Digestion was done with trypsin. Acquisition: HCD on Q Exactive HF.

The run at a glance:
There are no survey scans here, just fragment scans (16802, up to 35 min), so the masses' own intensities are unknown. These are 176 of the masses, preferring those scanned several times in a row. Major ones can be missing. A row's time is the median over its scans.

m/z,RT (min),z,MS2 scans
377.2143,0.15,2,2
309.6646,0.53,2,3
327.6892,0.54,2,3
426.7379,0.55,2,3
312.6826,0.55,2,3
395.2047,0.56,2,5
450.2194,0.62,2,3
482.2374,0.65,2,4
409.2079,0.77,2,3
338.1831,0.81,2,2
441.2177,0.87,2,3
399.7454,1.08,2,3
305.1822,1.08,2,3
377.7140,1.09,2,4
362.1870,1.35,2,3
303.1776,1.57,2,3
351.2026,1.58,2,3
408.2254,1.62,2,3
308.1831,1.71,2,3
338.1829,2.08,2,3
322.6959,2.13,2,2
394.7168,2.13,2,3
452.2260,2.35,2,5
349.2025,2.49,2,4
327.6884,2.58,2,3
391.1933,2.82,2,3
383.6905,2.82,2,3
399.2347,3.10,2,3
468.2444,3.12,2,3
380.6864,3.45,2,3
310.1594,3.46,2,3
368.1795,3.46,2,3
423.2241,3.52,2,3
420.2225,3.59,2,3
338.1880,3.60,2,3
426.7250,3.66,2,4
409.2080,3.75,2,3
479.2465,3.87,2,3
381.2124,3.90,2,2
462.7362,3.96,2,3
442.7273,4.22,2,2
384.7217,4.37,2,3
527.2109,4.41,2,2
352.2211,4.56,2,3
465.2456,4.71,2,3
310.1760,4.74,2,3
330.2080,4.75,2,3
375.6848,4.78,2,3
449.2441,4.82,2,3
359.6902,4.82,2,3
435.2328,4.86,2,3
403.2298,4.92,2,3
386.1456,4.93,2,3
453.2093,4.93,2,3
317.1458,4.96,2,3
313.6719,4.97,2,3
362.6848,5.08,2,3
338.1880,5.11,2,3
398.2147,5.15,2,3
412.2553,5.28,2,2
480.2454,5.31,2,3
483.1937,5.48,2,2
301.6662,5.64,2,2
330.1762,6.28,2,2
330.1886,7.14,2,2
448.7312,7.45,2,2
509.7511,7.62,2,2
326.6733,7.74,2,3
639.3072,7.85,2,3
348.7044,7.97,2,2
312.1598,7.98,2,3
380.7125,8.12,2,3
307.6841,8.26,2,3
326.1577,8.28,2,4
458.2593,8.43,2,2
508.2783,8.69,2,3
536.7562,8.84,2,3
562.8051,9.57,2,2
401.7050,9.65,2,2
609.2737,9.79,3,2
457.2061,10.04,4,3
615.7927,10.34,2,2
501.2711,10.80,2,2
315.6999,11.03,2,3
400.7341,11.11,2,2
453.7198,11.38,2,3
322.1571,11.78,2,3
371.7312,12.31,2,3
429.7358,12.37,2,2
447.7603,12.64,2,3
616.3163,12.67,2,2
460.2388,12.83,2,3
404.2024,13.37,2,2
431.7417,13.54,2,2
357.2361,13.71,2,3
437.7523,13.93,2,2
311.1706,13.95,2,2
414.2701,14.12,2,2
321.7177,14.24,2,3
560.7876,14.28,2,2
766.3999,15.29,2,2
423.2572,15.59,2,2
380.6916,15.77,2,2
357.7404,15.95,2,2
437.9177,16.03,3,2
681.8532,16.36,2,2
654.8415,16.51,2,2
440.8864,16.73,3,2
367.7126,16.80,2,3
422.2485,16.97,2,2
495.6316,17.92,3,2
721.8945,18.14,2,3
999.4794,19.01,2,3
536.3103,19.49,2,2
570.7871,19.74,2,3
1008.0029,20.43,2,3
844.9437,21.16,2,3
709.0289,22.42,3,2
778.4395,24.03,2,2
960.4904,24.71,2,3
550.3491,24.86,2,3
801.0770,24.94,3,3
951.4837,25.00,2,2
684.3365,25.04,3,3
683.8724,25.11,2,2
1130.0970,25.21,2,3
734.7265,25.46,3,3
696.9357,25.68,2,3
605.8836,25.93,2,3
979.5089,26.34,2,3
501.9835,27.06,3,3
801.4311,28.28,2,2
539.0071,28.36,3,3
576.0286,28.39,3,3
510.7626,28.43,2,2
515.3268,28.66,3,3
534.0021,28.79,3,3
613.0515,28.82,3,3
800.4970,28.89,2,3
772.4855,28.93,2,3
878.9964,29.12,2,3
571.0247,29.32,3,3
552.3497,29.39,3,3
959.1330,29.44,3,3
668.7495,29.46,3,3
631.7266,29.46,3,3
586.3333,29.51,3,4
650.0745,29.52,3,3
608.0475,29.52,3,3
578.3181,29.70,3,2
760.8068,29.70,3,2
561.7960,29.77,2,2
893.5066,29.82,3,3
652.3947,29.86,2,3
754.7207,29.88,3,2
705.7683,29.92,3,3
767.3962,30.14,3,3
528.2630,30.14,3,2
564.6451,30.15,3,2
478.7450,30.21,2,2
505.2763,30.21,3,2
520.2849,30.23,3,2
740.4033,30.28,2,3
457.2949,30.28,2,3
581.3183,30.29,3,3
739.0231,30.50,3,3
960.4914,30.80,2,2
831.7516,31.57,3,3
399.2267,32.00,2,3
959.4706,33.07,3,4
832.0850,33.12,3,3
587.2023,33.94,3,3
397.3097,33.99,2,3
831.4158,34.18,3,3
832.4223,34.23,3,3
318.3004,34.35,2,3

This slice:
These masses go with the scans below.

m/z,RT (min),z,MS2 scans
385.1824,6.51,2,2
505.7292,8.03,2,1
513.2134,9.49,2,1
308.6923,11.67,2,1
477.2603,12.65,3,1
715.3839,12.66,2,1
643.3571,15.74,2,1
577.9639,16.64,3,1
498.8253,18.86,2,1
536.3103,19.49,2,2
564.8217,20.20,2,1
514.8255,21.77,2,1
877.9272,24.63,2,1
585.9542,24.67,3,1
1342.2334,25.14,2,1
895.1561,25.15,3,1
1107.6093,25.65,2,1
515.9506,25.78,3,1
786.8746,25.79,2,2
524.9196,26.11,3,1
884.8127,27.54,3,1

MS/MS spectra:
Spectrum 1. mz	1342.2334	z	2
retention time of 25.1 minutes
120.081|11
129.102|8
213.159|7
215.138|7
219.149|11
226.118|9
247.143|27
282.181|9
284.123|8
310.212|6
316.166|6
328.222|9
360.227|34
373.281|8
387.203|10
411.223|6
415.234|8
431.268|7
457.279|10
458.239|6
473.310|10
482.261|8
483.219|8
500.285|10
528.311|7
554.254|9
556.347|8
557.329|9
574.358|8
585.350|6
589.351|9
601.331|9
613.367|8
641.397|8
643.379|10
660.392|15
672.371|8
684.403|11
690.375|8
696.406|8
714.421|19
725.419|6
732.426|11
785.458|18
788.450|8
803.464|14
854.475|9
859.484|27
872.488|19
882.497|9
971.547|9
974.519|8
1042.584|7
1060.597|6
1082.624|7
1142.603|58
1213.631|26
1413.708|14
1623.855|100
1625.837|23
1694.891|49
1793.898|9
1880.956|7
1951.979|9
Proposed peptide: FVLLTSAASVAPLAEAPADAQASELLK
ID confidence: secure
Peaks accounted for: 120.08: imm. F, 129.10: y1-H2O, 213.16: internal VL, 215.14: internal LT, 219.15: a2, 247.14: b2, 282.18: internal APL, 284.12: internal PAD, 310.21: internal LLT-H2O, 328.22: internal LLT, 360.23: b3, 373.28: y3, 411.22: internal PLAE, 473.31: b4, 482.26: internal PLAEA, 483.22: internal PADAQ, 554.25: internal PADAQA, 556.35: b5-H2O, 574.36: b5, 589.35: y5, 643.38: b6-H2O, 660.39: y6, 714.42: b7-H2O, 732.43: b7, 785.46: b8-H2O, 788.45: y7, 803.46: b8, 859.48: y8, 872.49: b9-H2O, 971.55: b10-H2O, 974.52: y9, 1042.58: b11-H2O, 1060.60: b11, 1142.60: y11, 1213.63: y12, 1413.71: y14, 1623.86: y16, 1694.89: y17

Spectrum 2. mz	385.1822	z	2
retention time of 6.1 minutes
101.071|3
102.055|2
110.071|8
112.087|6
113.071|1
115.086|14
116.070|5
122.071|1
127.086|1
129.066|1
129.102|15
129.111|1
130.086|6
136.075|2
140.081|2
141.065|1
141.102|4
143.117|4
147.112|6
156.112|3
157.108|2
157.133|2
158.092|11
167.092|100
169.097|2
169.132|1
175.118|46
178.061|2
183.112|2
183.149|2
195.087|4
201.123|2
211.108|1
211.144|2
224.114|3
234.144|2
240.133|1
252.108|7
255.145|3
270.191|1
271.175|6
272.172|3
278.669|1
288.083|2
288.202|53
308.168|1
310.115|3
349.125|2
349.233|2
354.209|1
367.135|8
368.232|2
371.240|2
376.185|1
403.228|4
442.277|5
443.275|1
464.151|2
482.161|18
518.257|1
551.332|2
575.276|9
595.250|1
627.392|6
Proposed peptide: GHGDDLR
ID confidence: favoured
Peaks accounted for: 110.07: imm. H, 112.09: imm. R-NH3, 157.11: y1-H2O, 158.09: y1-NH3, 167.09: a2, 175.12: y1, 195.09: b2, 224.11: a3, 252.11: b3, 270.19: y2-H2O, 271.18: y2-NH3, 288.08: internal GDD, 288.20: y2, 310.12: internal HGD, 349.13: b4-H2O, 367.14: b4, 403.23: y3, 464.15: b5-H2O, 482.16: b5, 518.26: y4, 575.28: y5, 595.25: b6

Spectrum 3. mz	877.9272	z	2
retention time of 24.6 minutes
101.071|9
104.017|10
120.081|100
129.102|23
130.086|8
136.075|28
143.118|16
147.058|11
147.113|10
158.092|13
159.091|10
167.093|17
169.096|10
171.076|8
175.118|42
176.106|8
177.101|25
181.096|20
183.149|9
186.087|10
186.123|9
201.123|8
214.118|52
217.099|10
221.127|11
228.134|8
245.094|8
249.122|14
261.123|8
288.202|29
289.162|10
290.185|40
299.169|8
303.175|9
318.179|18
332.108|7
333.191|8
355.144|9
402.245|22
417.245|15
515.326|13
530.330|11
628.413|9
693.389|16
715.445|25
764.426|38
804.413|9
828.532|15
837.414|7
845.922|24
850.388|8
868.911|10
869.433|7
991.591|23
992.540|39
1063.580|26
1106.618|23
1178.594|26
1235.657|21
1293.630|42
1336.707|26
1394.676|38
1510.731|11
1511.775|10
Proposed peptide: GGVFTDDAIDAYIELR
ID confidence: probable
Peaks accounted for: 120.08: imm. F, 136.08: imm. Y, 158.09: y1-NH3, 175.12: y1, 186.12: a3, 214.12: b3, 221.13: internal FT-CO, 249.12: internal FT, 288.20: y2, 332.11: internal TDD, 417.25: y3, 530.33: y4, 693.39: y5, 764.43: y6, 992.54: y8, 1063.58: y9, 1178.59: y10, 1293.63: y11, 1394.68: y12

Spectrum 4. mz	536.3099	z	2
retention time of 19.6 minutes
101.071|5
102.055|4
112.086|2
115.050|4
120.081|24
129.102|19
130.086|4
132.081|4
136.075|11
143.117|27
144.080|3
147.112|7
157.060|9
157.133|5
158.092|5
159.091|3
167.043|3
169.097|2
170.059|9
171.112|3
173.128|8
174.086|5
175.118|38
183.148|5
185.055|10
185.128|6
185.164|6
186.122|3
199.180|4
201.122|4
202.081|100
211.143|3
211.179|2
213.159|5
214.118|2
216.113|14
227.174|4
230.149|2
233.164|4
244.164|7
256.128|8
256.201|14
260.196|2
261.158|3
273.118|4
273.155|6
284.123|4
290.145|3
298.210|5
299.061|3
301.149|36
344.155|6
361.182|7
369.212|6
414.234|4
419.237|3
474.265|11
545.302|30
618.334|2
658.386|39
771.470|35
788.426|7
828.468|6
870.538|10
Proposed peptide: SNVLLAIADR
ID confidence: secure
Peaks accounted for: 112.09: imm. R-NH3, 157.13: internal LA-CO, 158.09: y1-NH3, 174.09: a2, 175.12: y1, 185.06: b2-NH3, 185.13: internal LA, 185.16: internal VL-CO, 186.12: internal NV-CO, 199.18: internal LL-CO, 202.08: b2, 213.16: internal VL, 214.12: internal NV, 227.17: internal LL, 273.12: y2-NH3, 273.16: y5(2+), 284.12: b3-NH3, 290.15: y2, 298.21: internal LLA, 301.15: b3, 344.16: y3-NH3, 361.18: y3, 414.23: b4, 474.27: y4, 545.30: y5, 658.39: y6, 771.47: y7, 870.54: y8

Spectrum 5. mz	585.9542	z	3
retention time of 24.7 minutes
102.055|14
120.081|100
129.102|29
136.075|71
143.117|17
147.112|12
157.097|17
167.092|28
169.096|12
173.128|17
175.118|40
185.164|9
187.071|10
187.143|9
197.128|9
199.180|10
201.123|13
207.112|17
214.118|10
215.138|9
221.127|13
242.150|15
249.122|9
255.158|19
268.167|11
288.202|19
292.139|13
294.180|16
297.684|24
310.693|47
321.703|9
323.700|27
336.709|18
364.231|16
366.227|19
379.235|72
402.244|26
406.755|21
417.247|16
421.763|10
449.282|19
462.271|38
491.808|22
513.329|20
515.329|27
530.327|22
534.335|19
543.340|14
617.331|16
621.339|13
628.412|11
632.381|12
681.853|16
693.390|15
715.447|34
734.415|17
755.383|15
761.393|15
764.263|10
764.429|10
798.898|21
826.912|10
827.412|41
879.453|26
Proposed peptide: GGVFTDDAIDAYIELR as its M+1 isotope
ID confidence: probable
Peaks accounted for: 102.06: imm. E, 120.08: imm. F, 136.08: imm. Y, 175.12: y1, 214.12: b3, 288.20: y2, 417.25: y3, 530.33: y4, 693.39: y5, 764.43: y6, 879.45: y7

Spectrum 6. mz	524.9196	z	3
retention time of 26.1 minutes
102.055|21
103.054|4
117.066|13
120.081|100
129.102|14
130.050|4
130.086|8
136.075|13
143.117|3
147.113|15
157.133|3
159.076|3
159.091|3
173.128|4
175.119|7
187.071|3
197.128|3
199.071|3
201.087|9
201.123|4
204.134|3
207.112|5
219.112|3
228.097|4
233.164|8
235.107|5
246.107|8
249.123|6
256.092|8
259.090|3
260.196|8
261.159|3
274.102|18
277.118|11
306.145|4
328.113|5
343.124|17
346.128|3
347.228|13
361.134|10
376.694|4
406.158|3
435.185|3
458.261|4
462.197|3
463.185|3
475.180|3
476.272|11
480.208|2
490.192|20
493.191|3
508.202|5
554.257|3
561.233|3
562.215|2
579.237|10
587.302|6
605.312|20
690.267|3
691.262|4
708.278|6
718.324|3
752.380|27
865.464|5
Proposed peptide: (cam)-SESFAELFEESLK
ID confidence: favoured
Next best: SE(cam)SFAELFEESLK (outside chance)
Peaks accounted for, assuming the first: 102.06: imm. E, 117.07: a1, 120.08: imm. F, 129.10: y1-H2O, 130.09: y1-NH3, 147.11: y1, 173.13: internal SL-CO, 201.09: internal AE, 201.12: internal SL, 207.11: internal SF-CO, 219.11: internal FA, 233.16: internal LF-CO, 235.11: internal SF, 246.11: a2, 249.12: internal FE-CO, 256.09: b2-H2O, 259.09: internal EE, 260.20: y2, 261.16: internal LF, 274.10: b2, 277.12: internal FE, 306.15: internal SFA, 343.12: b3-H2O, 347.23: y3, 361.13: b3, 376.69: y6(2+), 406.16: internal FEE, 435.19: internal ESFA, 458.26: y4-H2O, 476.27: y4, 480.21: a4, 490.19: b4-H2O, 493.19: internal FEES, 508.20: b4, 561.23: b5-H2O, 579.24: b5, 587.30: y5-H2O, 605.31: y5, 690.27: b6-H2O, 708.28: b6, 752.38: y6, 865.46: y7

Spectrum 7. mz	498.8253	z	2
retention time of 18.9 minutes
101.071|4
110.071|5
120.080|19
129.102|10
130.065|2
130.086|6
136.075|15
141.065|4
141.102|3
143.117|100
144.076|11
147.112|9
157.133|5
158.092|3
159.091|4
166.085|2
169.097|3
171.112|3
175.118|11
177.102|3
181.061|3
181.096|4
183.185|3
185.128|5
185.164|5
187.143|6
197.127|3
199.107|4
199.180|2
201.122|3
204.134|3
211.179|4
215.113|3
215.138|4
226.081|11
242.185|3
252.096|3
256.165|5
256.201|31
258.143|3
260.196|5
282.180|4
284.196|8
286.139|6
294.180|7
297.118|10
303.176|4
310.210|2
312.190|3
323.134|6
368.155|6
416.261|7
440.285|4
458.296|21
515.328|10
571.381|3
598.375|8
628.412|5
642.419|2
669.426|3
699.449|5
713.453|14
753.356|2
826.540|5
Proposed peptide: (cam)-ILAALPTIK
ID confidence: probable
Peaks accounted for: 129.10: y1-H2O, 130.09: y1-NH3, 143.12: a1, 147.11: y1, 157.13: internal LA-CO, 171.11: b1, 181.10: internal PT-H2O, 185.13: internal LA, 187.14: internal TI-CO, 197.13: internal TI-H2O, 199.11: internal PT, 215.14: internal TI, 242.19: y2-H2O, 256.17: internal LAA, 256.20: a2, 260.20: y2, 282.18: internal ALP, 284.20: b2, 294.18: internal LPT-H2O, 312.19: internal LPT, 440.29: y4-H2O, 458.30: y4, 571.38: y5, 642.42: y6, 713.45: y7, 826.54: y8

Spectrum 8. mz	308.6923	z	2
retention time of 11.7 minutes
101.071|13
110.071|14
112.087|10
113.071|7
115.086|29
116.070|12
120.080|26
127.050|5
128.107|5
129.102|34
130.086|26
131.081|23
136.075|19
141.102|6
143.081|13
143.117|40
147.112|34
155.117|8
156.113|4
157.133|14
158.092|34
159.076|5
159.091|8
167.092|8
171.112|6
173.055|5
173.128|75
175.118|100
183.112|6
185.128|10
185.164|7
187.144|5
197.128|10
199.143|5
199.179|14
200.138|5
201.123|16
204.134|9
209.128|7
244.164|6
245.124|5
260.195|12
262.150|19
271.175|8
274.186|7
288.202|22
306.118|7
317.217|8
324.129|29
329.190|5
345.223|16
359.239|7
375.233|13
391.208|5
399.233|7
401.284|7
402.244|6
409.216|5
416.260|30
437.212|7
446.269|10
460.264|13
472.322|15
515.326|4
Proposed peptide: no reliable match

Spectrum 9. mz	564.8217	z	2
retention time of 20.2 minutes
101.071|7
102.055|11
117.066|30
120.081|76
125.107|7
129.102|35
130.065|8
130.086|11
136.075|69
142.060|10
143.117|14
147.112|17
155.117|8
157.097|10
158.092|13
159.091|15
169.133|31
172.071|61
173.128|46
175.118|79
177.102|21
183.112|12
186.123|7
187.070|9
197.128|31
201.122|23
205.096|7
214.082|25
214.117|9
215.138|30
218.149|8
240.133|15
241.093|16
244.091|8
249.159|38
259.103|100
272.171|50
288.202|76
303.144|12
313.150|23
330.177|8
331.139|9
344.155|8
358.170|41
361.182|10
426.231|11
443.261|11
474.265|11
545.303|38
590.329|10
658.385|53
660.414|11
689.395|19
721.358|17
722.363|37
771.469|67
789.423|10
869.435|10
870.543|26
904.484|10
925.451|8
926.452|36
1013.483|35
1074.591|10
Against scan 4, the neutral mass is about 57.02 Da heavier. The peaks in common include that scan's y1, y3, y4, y5, y6, y7 and y8. Shifted by that mass: scan 4's b2 to 259.10, b3 to 358.17.
Proposed peptide: (cam)-SNVLLAIADR
ID confidence: favoured
Peaks accounted for: 117.07: a1, 158.09: y1-NH3, 175.12: y1, 241.09: b2-H2O, 259.10: b2, 330.18: a3, 344.16: y3-NH3, 358.17: b3, 361.18: y3, 474.27: y4, 545.30: y5, 658.39: y6, 771.47: y7, 870.54: y8

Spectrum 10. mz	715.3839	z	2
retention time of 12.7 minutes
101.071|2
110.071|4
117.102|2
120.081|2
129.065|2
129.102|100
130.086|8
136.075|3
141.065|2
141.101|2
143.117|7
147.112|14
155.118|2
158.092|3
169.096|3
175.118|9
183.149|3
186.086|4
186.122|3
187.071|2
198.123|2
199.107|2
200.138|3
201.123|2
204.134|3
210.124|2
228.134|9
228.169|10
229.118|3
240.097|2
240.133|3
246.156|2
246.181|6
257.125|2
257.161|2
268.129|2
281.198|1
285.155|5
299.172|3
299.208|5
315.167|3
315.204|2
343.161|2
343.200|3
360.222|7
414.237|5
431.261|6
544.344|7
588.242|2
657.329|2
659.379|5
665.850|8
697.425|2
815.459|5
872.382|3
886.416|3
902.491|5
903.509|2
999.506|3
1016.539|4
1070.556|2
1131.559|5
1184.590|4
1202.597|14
Proposed peptide: VKADNSGVDLANVK
ID confidence: secure
Peaks accounted for: 129.10: y1-H2O, 130.09: y1-NH3, 147.11: y1, 228.17: b2, 246.18: y2, 281.20: b3-H2O, 285.16: internal ANV, 299.17: internal LAN, 299.21: b3, 315.17: internal KAD, 343.20: y3-NH3, 360.22: y3, 414.24: b4, 431.26: y4, 544.34: y5, 657.33: y13-NH3(2+), 659.38: y6, 665.85: y13(2+), 815.46: y8, 886.42: b9, 902.49: y9, 999.51: b10, 1016.54: y10, 1070.56: b11, 1131.56: y11, 1184.59: b12, 1202.60: y12

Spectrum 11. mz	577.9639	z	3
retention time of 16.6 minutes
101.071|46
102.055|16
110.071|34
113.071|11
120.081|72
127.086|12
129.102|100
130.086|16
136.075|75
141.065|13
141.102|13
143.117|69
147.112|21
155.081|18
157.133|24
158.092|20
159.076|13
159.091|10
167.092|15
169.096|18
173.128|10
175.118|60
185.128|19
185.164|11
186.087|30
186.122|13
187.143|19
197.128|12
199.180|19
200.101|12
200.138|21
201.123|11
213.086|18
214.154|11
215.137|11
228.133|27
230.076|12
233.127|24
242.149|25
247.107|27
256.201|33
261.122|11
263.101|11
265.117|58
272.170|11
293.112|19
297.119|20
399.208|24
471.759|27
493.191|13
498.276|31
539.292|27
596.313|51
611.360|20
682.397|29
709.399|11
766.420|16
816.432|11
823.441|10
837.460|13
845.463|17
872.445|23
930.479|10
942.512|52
Proposed peptide: EYLQANAPYALVSHR
ID confidence: secure
Peaks accounted for: 101.07: imm. Q, 102.06: a1, 110.07: imm. H, 136.08: imm. Y, 158.09: y1-NH3, 175.12: y1, 265.12: a2, 293.11: b2, 399.21: y3, 471.76: y8(2+), 498.28: y4, 611.36: y5, 682.40: y6, 845.46: y7, 942.51: y8

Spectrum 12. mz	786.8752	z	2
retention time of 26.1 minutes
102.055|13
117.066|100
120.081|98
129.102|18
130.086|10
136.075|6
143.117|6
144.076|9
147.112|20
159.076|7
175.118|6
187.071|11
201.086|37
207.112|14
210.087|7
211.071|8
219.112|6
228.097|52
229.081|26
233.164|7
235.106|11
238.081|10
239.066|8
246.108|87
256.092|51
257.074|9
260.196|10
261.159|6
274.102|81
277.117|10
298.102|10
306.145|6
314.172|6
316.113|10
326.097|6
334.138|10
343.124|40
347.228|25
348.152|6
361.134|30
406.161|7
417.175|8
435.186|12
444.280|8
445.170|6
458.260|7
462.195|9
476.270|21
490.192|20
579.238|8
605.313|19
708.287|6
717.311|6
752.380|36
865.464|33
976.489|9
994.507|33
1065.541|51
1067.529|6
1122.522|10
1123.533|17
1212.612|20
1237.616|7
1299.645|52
Proposed peptide: (cam)-SESFAELFEESLK
ID confidence: favoured
Next best: SE(cam)SFAELFEESLK (outside chance)
Peaks accounted for, assuming the first: 102.06: imm. E, 117.07: a1, 120.08: imm. F, 129.10: y1-H2O, 130.09: y1-NH3, 147.11: y1, 201.09: internal AE, 207.11: internal SF-CO, 219.11: internal FA, 233.16: internal LF-CO, 235.11: internal SF, 246.11: a2, 256.09: b2-H2O, 260.20: y2, 261.16: internal LF, 274.10: b2, 277.12: internal FE, 306.15: internal SFA, 314.17: internal AEL, 343.12: b3-H2O, 347.23: y3, 348.15: internal FAE, 361.13: b3, 406.16: internal FEE, 435.19: internal ESFA, 458.26: y4-H2O, 476.27: y4, 490.19: b4-H2O, 579.24: b5, 605.31: y5, 708.29: b6, 752.38: y6, 865.46: y7, 976.49: y8-H2O, 994.51: y8, 1065.54: y9, 1212.61: y10, 1299.65: y11

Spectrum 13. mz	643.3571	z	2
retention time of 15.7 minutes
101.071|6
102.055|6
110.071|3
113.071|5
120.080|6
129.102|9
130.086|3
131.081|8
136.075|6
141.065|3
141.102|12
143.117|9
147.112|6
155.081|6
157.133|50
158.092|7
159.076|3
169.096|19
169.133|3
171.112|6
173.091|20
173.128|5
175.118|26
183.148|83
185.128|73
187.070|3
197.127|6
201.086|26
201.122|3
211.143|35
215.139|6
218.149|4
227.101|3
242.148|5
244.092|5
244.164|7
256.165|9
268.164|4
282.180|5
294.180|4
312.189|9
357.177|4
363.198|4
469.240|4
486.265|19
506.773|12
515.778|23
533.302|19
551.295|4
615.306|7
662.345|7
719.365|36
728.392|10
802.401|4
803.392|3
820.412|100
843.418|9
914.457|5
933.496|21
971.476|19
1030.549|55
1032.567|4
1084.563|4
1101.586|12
Proposed peptide: ALAPITGEGLSTR
ID confidence: secure
Peaks accounted for: 102.06: imm. E, 131.08: internal TG-CO, 141.07: internal TG-H2O, 141.10: internal AP-CO, 143.12: internal GL-CO, 157.13: a2, 158.09: y1-NH3, 159.08: internal TG, 169.10: internal AP, 171.11: internal GL, 173.13: internal LS-CO, 175.12: y1, 183.15: internal PI-CO, 185.13: b2, 187.07: internal GE, 197.13: internal IT-H2O, 201.12: internal LS, 211.14: internal PI, 215.14: internal IT, 244.09: internal GEG, 256.17: b3, 282.18: internal LAP, 294.18: internal PIT-H2O, 312.19: internal PIT, 357.18: internal GEGL, 363.20: y3, 506.77: y10-H2O(2+), 515.78: y10(2+), 533.30: y5, 551.30: y11(2+), 662.35: y6, 719.37: y7, 802.40: y8-H2O, 803.39: y8-NH3, 820.41: y8, 933.50: y9, 1030.55: y10, 1084.56: y11-NH3, 1101.59: y11

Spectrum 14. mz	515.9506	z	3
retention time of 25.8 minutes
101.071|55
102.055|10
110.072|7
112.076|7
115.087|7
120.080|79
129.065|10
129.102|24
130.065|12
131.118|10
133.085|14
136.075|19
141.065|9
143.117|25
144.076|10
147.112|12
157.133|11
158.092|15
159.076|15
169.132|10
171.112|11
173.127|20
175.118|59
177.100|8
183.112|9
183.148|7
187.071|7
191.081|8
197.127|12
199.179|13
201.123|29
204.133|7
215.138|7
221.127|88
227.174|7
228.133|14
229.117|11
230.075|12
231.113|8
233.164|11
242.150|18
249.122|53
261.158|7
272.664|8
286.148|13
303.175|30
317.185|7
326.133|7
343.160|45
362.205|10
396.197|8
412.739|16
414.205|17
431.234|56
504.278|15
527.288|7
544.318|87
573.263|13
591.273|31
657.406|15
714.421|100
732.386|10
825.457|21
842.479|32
Proposed peptide: TFINDLQGLLQQR
ID confidence: secure
Peaks accounted for: 101.07: imm. Q, 120.08: imm. F, 143.12: internal GL-CO, 158.09: y1-NH3, 171.11: internal GL, 175.12: y1, 199.18: internal LL-CO, 201.12: internal DL-CO, 221.13: a2, 227.17: internal LL, 228.13: internal IN, 229.12: internal DL, 230.08: internal ND, 231.11: b2-H2O, 233.16: internal FI-CO, 242.15: internal LQ, 249.12: b2, 261.16: internal FI, 272.66: y4(2+), 286.15: y2-NH3, 303.18: y2, 343.16: internal IND, 362.21: b3, 414.21: y3-NH3, 431.23: y3, 527.29: y4-NH3, 544.32: y4, 573.26: b5-H2O, 591.27: b5, 657.41: y5, 714.42: y6, 825.46: y7-NH3, 842.48: y7

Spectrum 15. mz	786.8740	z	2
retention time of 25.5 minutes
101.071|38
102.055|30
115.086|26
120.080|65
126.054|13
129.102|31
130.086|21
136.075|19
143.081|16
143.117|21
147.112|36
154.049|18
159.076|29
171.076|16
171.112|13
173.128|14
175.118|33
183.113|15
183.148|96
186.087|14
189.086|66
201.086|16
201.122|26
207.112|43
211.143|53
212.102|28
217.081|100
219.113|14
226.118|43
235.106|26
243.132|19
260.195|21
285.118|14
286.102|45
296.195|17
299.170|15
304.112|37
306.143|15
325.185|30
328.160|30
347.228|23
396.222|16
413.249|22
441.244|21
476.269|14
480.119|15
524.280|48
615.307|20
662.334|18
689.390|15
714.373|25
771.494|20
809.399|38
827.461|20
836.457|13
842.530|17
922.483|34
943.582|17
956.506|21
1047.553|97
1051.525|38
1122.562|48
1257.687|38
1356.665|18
Proposed peptide: SESFAELFE(cam)ESLK
ID confidence: favoured
Peaks accounted for: 102.06: imm. E, 120.08: imm. F, 129.10: y1-H2O, 130.09: y1-NH3, 147.11: y1, 189.09: a2, 217.08: b2, 260.20: y2, 286.10: b3-H2O, 304.11: b3, 306.14: internal SFA, 347.23: y3, 476.27: y4, 662.33: y5, 809.40: y6, 922.48: y7, 1051.53: y8, 1122.56: y9, 1356.67: y11

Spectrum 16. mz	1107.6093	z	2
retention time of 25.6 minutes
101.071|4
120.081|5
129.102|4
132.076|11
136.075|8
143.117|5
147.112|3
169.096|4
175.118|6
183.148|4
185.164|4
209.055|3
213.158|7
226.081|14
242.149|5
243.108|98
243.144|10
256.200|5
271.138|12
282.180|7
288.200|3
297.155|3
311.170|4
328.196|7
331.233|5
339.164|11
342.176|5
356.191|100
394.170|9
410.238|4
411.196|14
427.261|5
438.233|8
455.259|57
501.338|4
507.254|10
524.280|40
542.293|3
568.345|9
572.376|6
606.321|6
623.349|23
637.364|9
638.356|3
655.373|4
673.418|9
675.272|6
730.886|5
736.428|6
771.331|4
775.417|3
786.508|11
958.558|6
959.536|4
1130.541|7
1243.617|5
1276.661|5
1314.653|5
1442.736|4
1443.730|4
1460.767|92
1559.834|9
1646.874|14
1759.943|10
Proposed peptide: NQLVISVPSGNFGDLTAGLLAK
ID confidence: secure
Peaks accounted for: 101.07: imm. Q, 120.08: imm. F, 129.10: y1-H2O, 147.11: y1, 185.16: internal LV-CO, 213.16: internal LV, 226.08: b2-NH3, 242.15: internal QL, 243.11: b2, 328.20: a3, 331.23: y3, 339.16: b3-NH3, 356.19: b3, 427.26: a4, 438.23: b4-NH3, 455.26: b4, 501.34: y5, 568.35: b5, 572.38: y6, 637.36: b6-H2O, 638.36: b6-NH3, 655.37: b6, 673.42: y7, 730.89: y15(2+), 736.43: b7-H2O, 786.51: y8, 958.56: y10, 1443.73: y15-NH3, 1460.77: y15, 1559.83: y16, 1646.87: y17, 1759.94: y18

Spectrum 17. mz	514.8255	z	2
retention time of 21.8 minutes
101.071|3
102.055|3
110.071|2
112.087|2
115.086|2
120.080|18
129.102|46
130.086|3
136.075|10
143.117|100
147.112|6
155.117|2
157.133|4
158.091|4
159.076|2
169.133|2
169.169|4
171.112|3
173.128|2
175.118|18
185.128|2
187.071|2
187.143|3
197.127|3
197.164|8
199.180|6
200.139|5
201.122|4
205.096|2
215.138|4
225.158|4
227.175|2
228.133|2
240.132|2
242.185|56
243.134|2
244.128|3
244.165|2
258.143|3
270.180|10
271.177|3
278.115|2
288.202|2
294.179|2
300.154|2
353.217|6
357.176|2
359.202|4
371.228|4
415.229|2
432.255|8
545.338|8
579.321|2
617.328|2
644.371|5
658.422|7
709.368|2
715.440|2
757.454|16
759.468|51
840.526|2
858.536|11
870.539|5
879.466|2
Proposed peptide: (cam)-IVTLLGSLR
ID confidence: probable
Peaks accounted for: 112.09: imm. R-NH3, 143.12: a1, 158.09: y1-NH3, 171.11: b1, 173.13: internal VT-CO, 175.12: y1, 187.14: internal TL-CO, 197.13: internal TL-H2O, 199.18: internal LL-CO, 201.12: internal VT, 215.14: internal TL, 227.18: internal LL, 240.13: internal LGS-H2O, 242.19: a2, 258.14: internal LGS, 270.18: b2, 271.18: y2-NH3, 288.20: y2, 353.22: b3-H2O, 371.23: b3, 415.23: y4-NH3, 432.26: y4, 545.34: y5, 658.42: y6, 759.47: y7, 840.53: y8-H2O, 858.54: y8

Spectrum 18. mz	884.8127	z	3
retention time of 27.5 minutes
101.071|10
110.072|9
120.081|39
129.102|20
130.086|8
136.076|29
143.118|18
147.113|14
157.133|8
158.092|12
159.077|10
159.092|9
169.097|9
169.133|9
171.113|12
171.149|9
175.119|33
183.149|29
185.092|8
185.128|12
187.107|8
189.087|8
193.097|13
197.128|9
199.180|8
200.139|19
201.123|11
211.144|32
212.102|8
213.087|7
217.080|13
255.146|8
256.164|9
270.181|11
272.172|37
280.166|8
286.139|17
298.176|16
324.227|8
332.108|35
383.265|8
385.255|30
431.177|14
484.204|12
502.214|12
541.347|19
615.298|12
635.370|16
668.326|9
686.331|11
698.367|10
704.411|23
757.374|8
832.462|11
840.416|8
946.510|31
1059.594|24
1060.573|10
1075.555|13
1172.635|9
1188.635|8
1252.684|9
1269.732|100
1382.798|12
Proposed peptide: SEDVALAATDPSLLPLLNQYGVLPR
ID confidence: secure
Peaks accounted for: 101.07: imm. Q, 136.08: imm. Y, 143.12: internal VA-CO, 157.13: internal AL-CO, 158.09: y1-NH3, 171.11: internal VA, 175.12: y1, 183.15: internal LP-CO, 185.09: internal PS, 185.13: internal AL, 189.09: a2, 201.12: internal SL, 211.14: internal LP, 213.09: internal DP, 217.08: b2, 255.15: y2-NH3, 256.16: internal ALA, 270.18: internal GVL, 272.17: y2, 280.17: internal PSL-H2O, 286.14: internal DVA, 298.18: internal PSL, 324.23: internal LLP, 332.11: b3, 385.26: y3, 431.18: b4, 484.20: b5-H2O, 502.21: b5, 541.35: y5, 615.30: b6, 635.37: y11(2+), 668.33: b7-H2O, 686.33: b7, 704.41: y6, 757.37: b8, 832.46: y7, 840.42: b9-H2O, 946.51: y8, 1059.59: y9, 1269.73: y11

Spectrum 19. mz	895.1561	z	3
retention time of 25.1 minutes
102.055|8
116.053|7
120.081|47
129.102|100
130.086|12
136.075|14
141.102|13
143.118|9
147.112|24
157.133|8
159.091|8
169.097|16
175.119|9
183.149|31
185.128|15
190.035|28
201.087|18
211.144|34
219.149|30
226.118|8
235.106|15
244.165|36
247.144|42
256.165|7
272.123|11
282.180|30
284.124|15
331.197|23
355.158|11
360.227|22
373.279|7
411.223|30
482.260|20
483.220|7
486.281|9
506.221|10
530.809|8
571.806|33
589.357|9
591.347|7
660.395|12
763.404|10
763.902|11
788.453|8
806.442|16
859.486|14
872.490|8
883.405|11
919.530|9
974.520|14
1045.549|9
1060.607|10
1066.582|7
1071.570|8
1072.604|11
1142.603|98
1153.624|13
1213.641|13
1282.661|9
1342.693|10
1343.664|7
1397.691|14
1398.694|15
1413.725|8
Same neutral mass as scan 1, in a different charge state and at about the same time. Recurring here: scan 1's y5, y6, y7, y8, y9, y11, y12 and y14.
Proposed peptide: FVLLTSAASVAPLAEAPADAQASELLK
ID confidence: secure
Peaks accounted for: 102.06: imm. E, 120.08: imm. F, 129.10: y1-H2O, 130.09: y1-NH3, 141.10: internal AP-CO, 147.11: y1, 157.13: internal LA-CO, 169.10: internal AP, 183.15: internal PL-CO, 185.13: internal LA, 201.09: internal AE, 211.14: internal PL, 219.15: a2, 247.14: b2, 272.12: internal AEA, 282.18: internal APL, 284.12: internal PAD, 355.16: internal APAD, 360.23: b3, 373.28: y3, 411.22: internal PLAE, 482.26: internal PLAEA, 483.22: internal PADAQ, 571.81: y11(2+), 589.36: y5, 660.40: y6, 763.90: y15(2+), 788.45: y7, 859.49: y8, 872.49: b9-H2O, 974.52: y9, 1045.55: y10, 1060.61: b11, 1142.60: y11, 1153.62: y24-H2O(2+), 1213.64: y12, 1342.69: y13, 1413.73: y14

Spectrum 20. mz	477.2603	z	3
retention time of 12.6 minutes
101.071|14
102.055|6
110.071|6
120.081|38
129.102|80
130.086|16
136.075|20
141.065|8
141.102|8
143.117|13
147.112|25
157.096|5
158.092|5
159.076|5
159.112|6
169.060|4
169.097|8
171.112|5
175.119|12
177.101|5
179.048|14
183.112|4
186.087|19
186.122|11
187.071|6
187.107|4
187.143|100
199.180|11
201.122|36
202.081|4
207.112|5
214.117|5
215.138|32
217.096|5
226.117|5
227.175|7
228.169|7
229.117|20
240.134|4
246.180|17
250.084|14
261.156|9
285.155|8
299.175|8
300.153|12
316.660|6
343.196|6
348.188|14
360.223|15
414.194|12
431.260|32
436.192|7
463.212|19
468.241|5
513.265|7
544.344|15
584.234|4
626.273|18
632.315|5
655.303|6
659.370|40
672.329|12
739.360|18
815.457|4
The same neutral mass as scan 10, in a different charge state and at about the same time. The peaks in common include that scan's b2, y1, y2, y3, y4, y5, y6 and y8.
Proposed peptide: VKADNSGVDLANVK
ID confidence: secure
Peaks accounted for: 129.10: y1-H2O, 130.09: y1-NH3, 141.10: b3-H2O(2+), 147.11: y1, 228.17: b2, 246.18: y2, 285.16: internal ANV, 300.15: internal DLA, 343.20: y3-NH3, 360.22: y3, 414.19: internal DLAN, 431.26: y4, 544.34: y5, 655.30: b7-NH3, 659.37: y6, 672.33: b7, 815.46: y8

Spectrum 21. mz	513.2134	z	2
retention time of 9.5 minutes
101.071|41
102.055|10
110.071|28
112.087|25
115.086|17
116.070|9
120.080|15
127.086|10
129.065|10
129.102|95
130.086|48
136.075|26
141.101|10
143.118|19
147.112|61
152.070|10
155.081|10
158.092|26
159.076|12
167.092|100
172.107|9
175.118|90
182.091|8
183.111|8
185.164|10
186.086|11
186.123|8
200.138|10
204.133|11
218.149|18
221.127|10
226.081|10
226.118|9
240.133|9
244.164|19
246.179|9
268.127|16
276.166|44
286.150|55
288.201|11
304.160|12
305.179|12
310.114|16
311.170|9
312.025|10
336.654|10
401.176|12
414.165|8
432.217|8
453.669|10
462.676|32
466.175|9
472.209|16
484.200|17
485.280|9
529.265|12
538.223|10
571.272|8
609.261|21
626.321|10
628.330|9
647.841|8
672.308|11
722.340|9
Proposed peptide: no peptide assigned

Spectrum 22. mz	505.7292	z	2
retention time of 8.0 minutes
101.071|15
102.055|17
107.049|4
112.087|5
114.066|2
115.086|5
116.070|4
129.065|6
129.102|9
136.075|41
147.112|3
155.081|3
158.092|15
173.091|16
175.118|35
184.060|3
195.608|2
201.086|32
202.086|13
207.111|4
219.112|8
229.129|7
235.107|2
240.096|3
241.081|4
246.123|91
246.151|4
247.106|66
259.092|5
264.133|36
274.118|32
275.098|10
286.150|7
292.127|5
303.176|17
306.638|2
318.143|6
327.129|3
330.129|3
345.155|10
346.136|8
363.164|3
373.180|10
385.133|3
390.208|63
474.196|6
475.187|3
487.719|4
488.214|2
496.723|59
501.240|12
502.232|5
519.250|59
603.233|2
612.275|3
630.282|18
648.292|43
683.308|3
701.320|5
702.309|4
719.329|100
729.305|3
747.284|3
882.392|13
Proposed peptide: QYAEESGAR
ID confidence: secure
Peaks accounted for: 101.07: a1, 102.06: imm. E, 112.09: imm. R-NH3, 129.07: internal GA, 136.08: imm. Y, 158.09: y1-NH3, 173.09: internal AE-CO, 175.12: y1, 195.61: y4(2+), 201.09: internal AE, 207.11: internal YA-CO, 229.13: y2-NH3, 235.11: internal YA, 241.08: internal EE-H2O, 259.09: internal EE, 264.13: a2, 274.12: b2-H2O, 275.10: b2-NH3, 286.15: y3-NH3, 292.13: b2, 303.18: y3, 330.13: internal AEE, 345.16: b3-H2O, 346.14: b3-NH3, 363.16: b3, 373.18: y4-NH3, 390.21: y4, 474.20: b4-H2O, 496.72: precursor-H2O(2+), 501.24: y5-H2O, 519.25: y5, 603.23: b5-H2O, 630.28: y6-H2O, 648.29: y6, 701.32: y7-H2O, 702.31: y7-NH3, 719.33: y7, 747.28: b7-H2O, 882.39: y8

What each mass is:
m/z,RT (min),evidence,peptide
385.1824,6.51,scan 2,GHGDDLR (uncertain)
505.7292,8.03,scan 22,QYAEESGAR
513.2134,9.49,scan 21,no label
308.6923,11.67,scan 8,no label
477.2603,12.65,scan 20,VKADNSGVDLANVK
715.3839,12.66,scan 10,VKADNSGVDLANVK
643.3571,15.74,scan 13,ALAPITGEGLSTR
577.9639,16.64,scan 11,EYLQANAPYALVSHR
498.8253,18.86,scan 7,(cam)-ILAALPTIK
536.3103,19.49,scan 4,SNVLLAIADR
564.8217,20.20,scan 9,(cam)-SNVLLAIADR (uncertain)
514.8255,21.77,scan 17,(cam)-IVTLLGSLR
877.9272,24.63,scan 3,GGVFTDDAIDAYIELR
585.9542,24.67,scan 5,GGVFTDDAIDAYIELR as its M+1 isotope
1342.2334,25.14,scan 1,FVLLTSAASVAPLAEAPADAQASELLK
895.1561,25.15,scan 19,FVLLTSAASVAPLAEAPADAQASELLK
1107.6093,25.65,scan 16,NQLVISVPSGNFGDLTAGLLAK
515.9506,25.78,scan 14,TFINDLQGLLQQR
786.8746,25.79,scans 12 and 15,SESFAELFE(cam)ESLK (uncertain)
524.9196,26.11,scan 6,(cam)-SESFAELFEESLK (uncertain)
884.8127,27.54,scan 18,SEDVALAATDPSLLPLLNQYGVLPR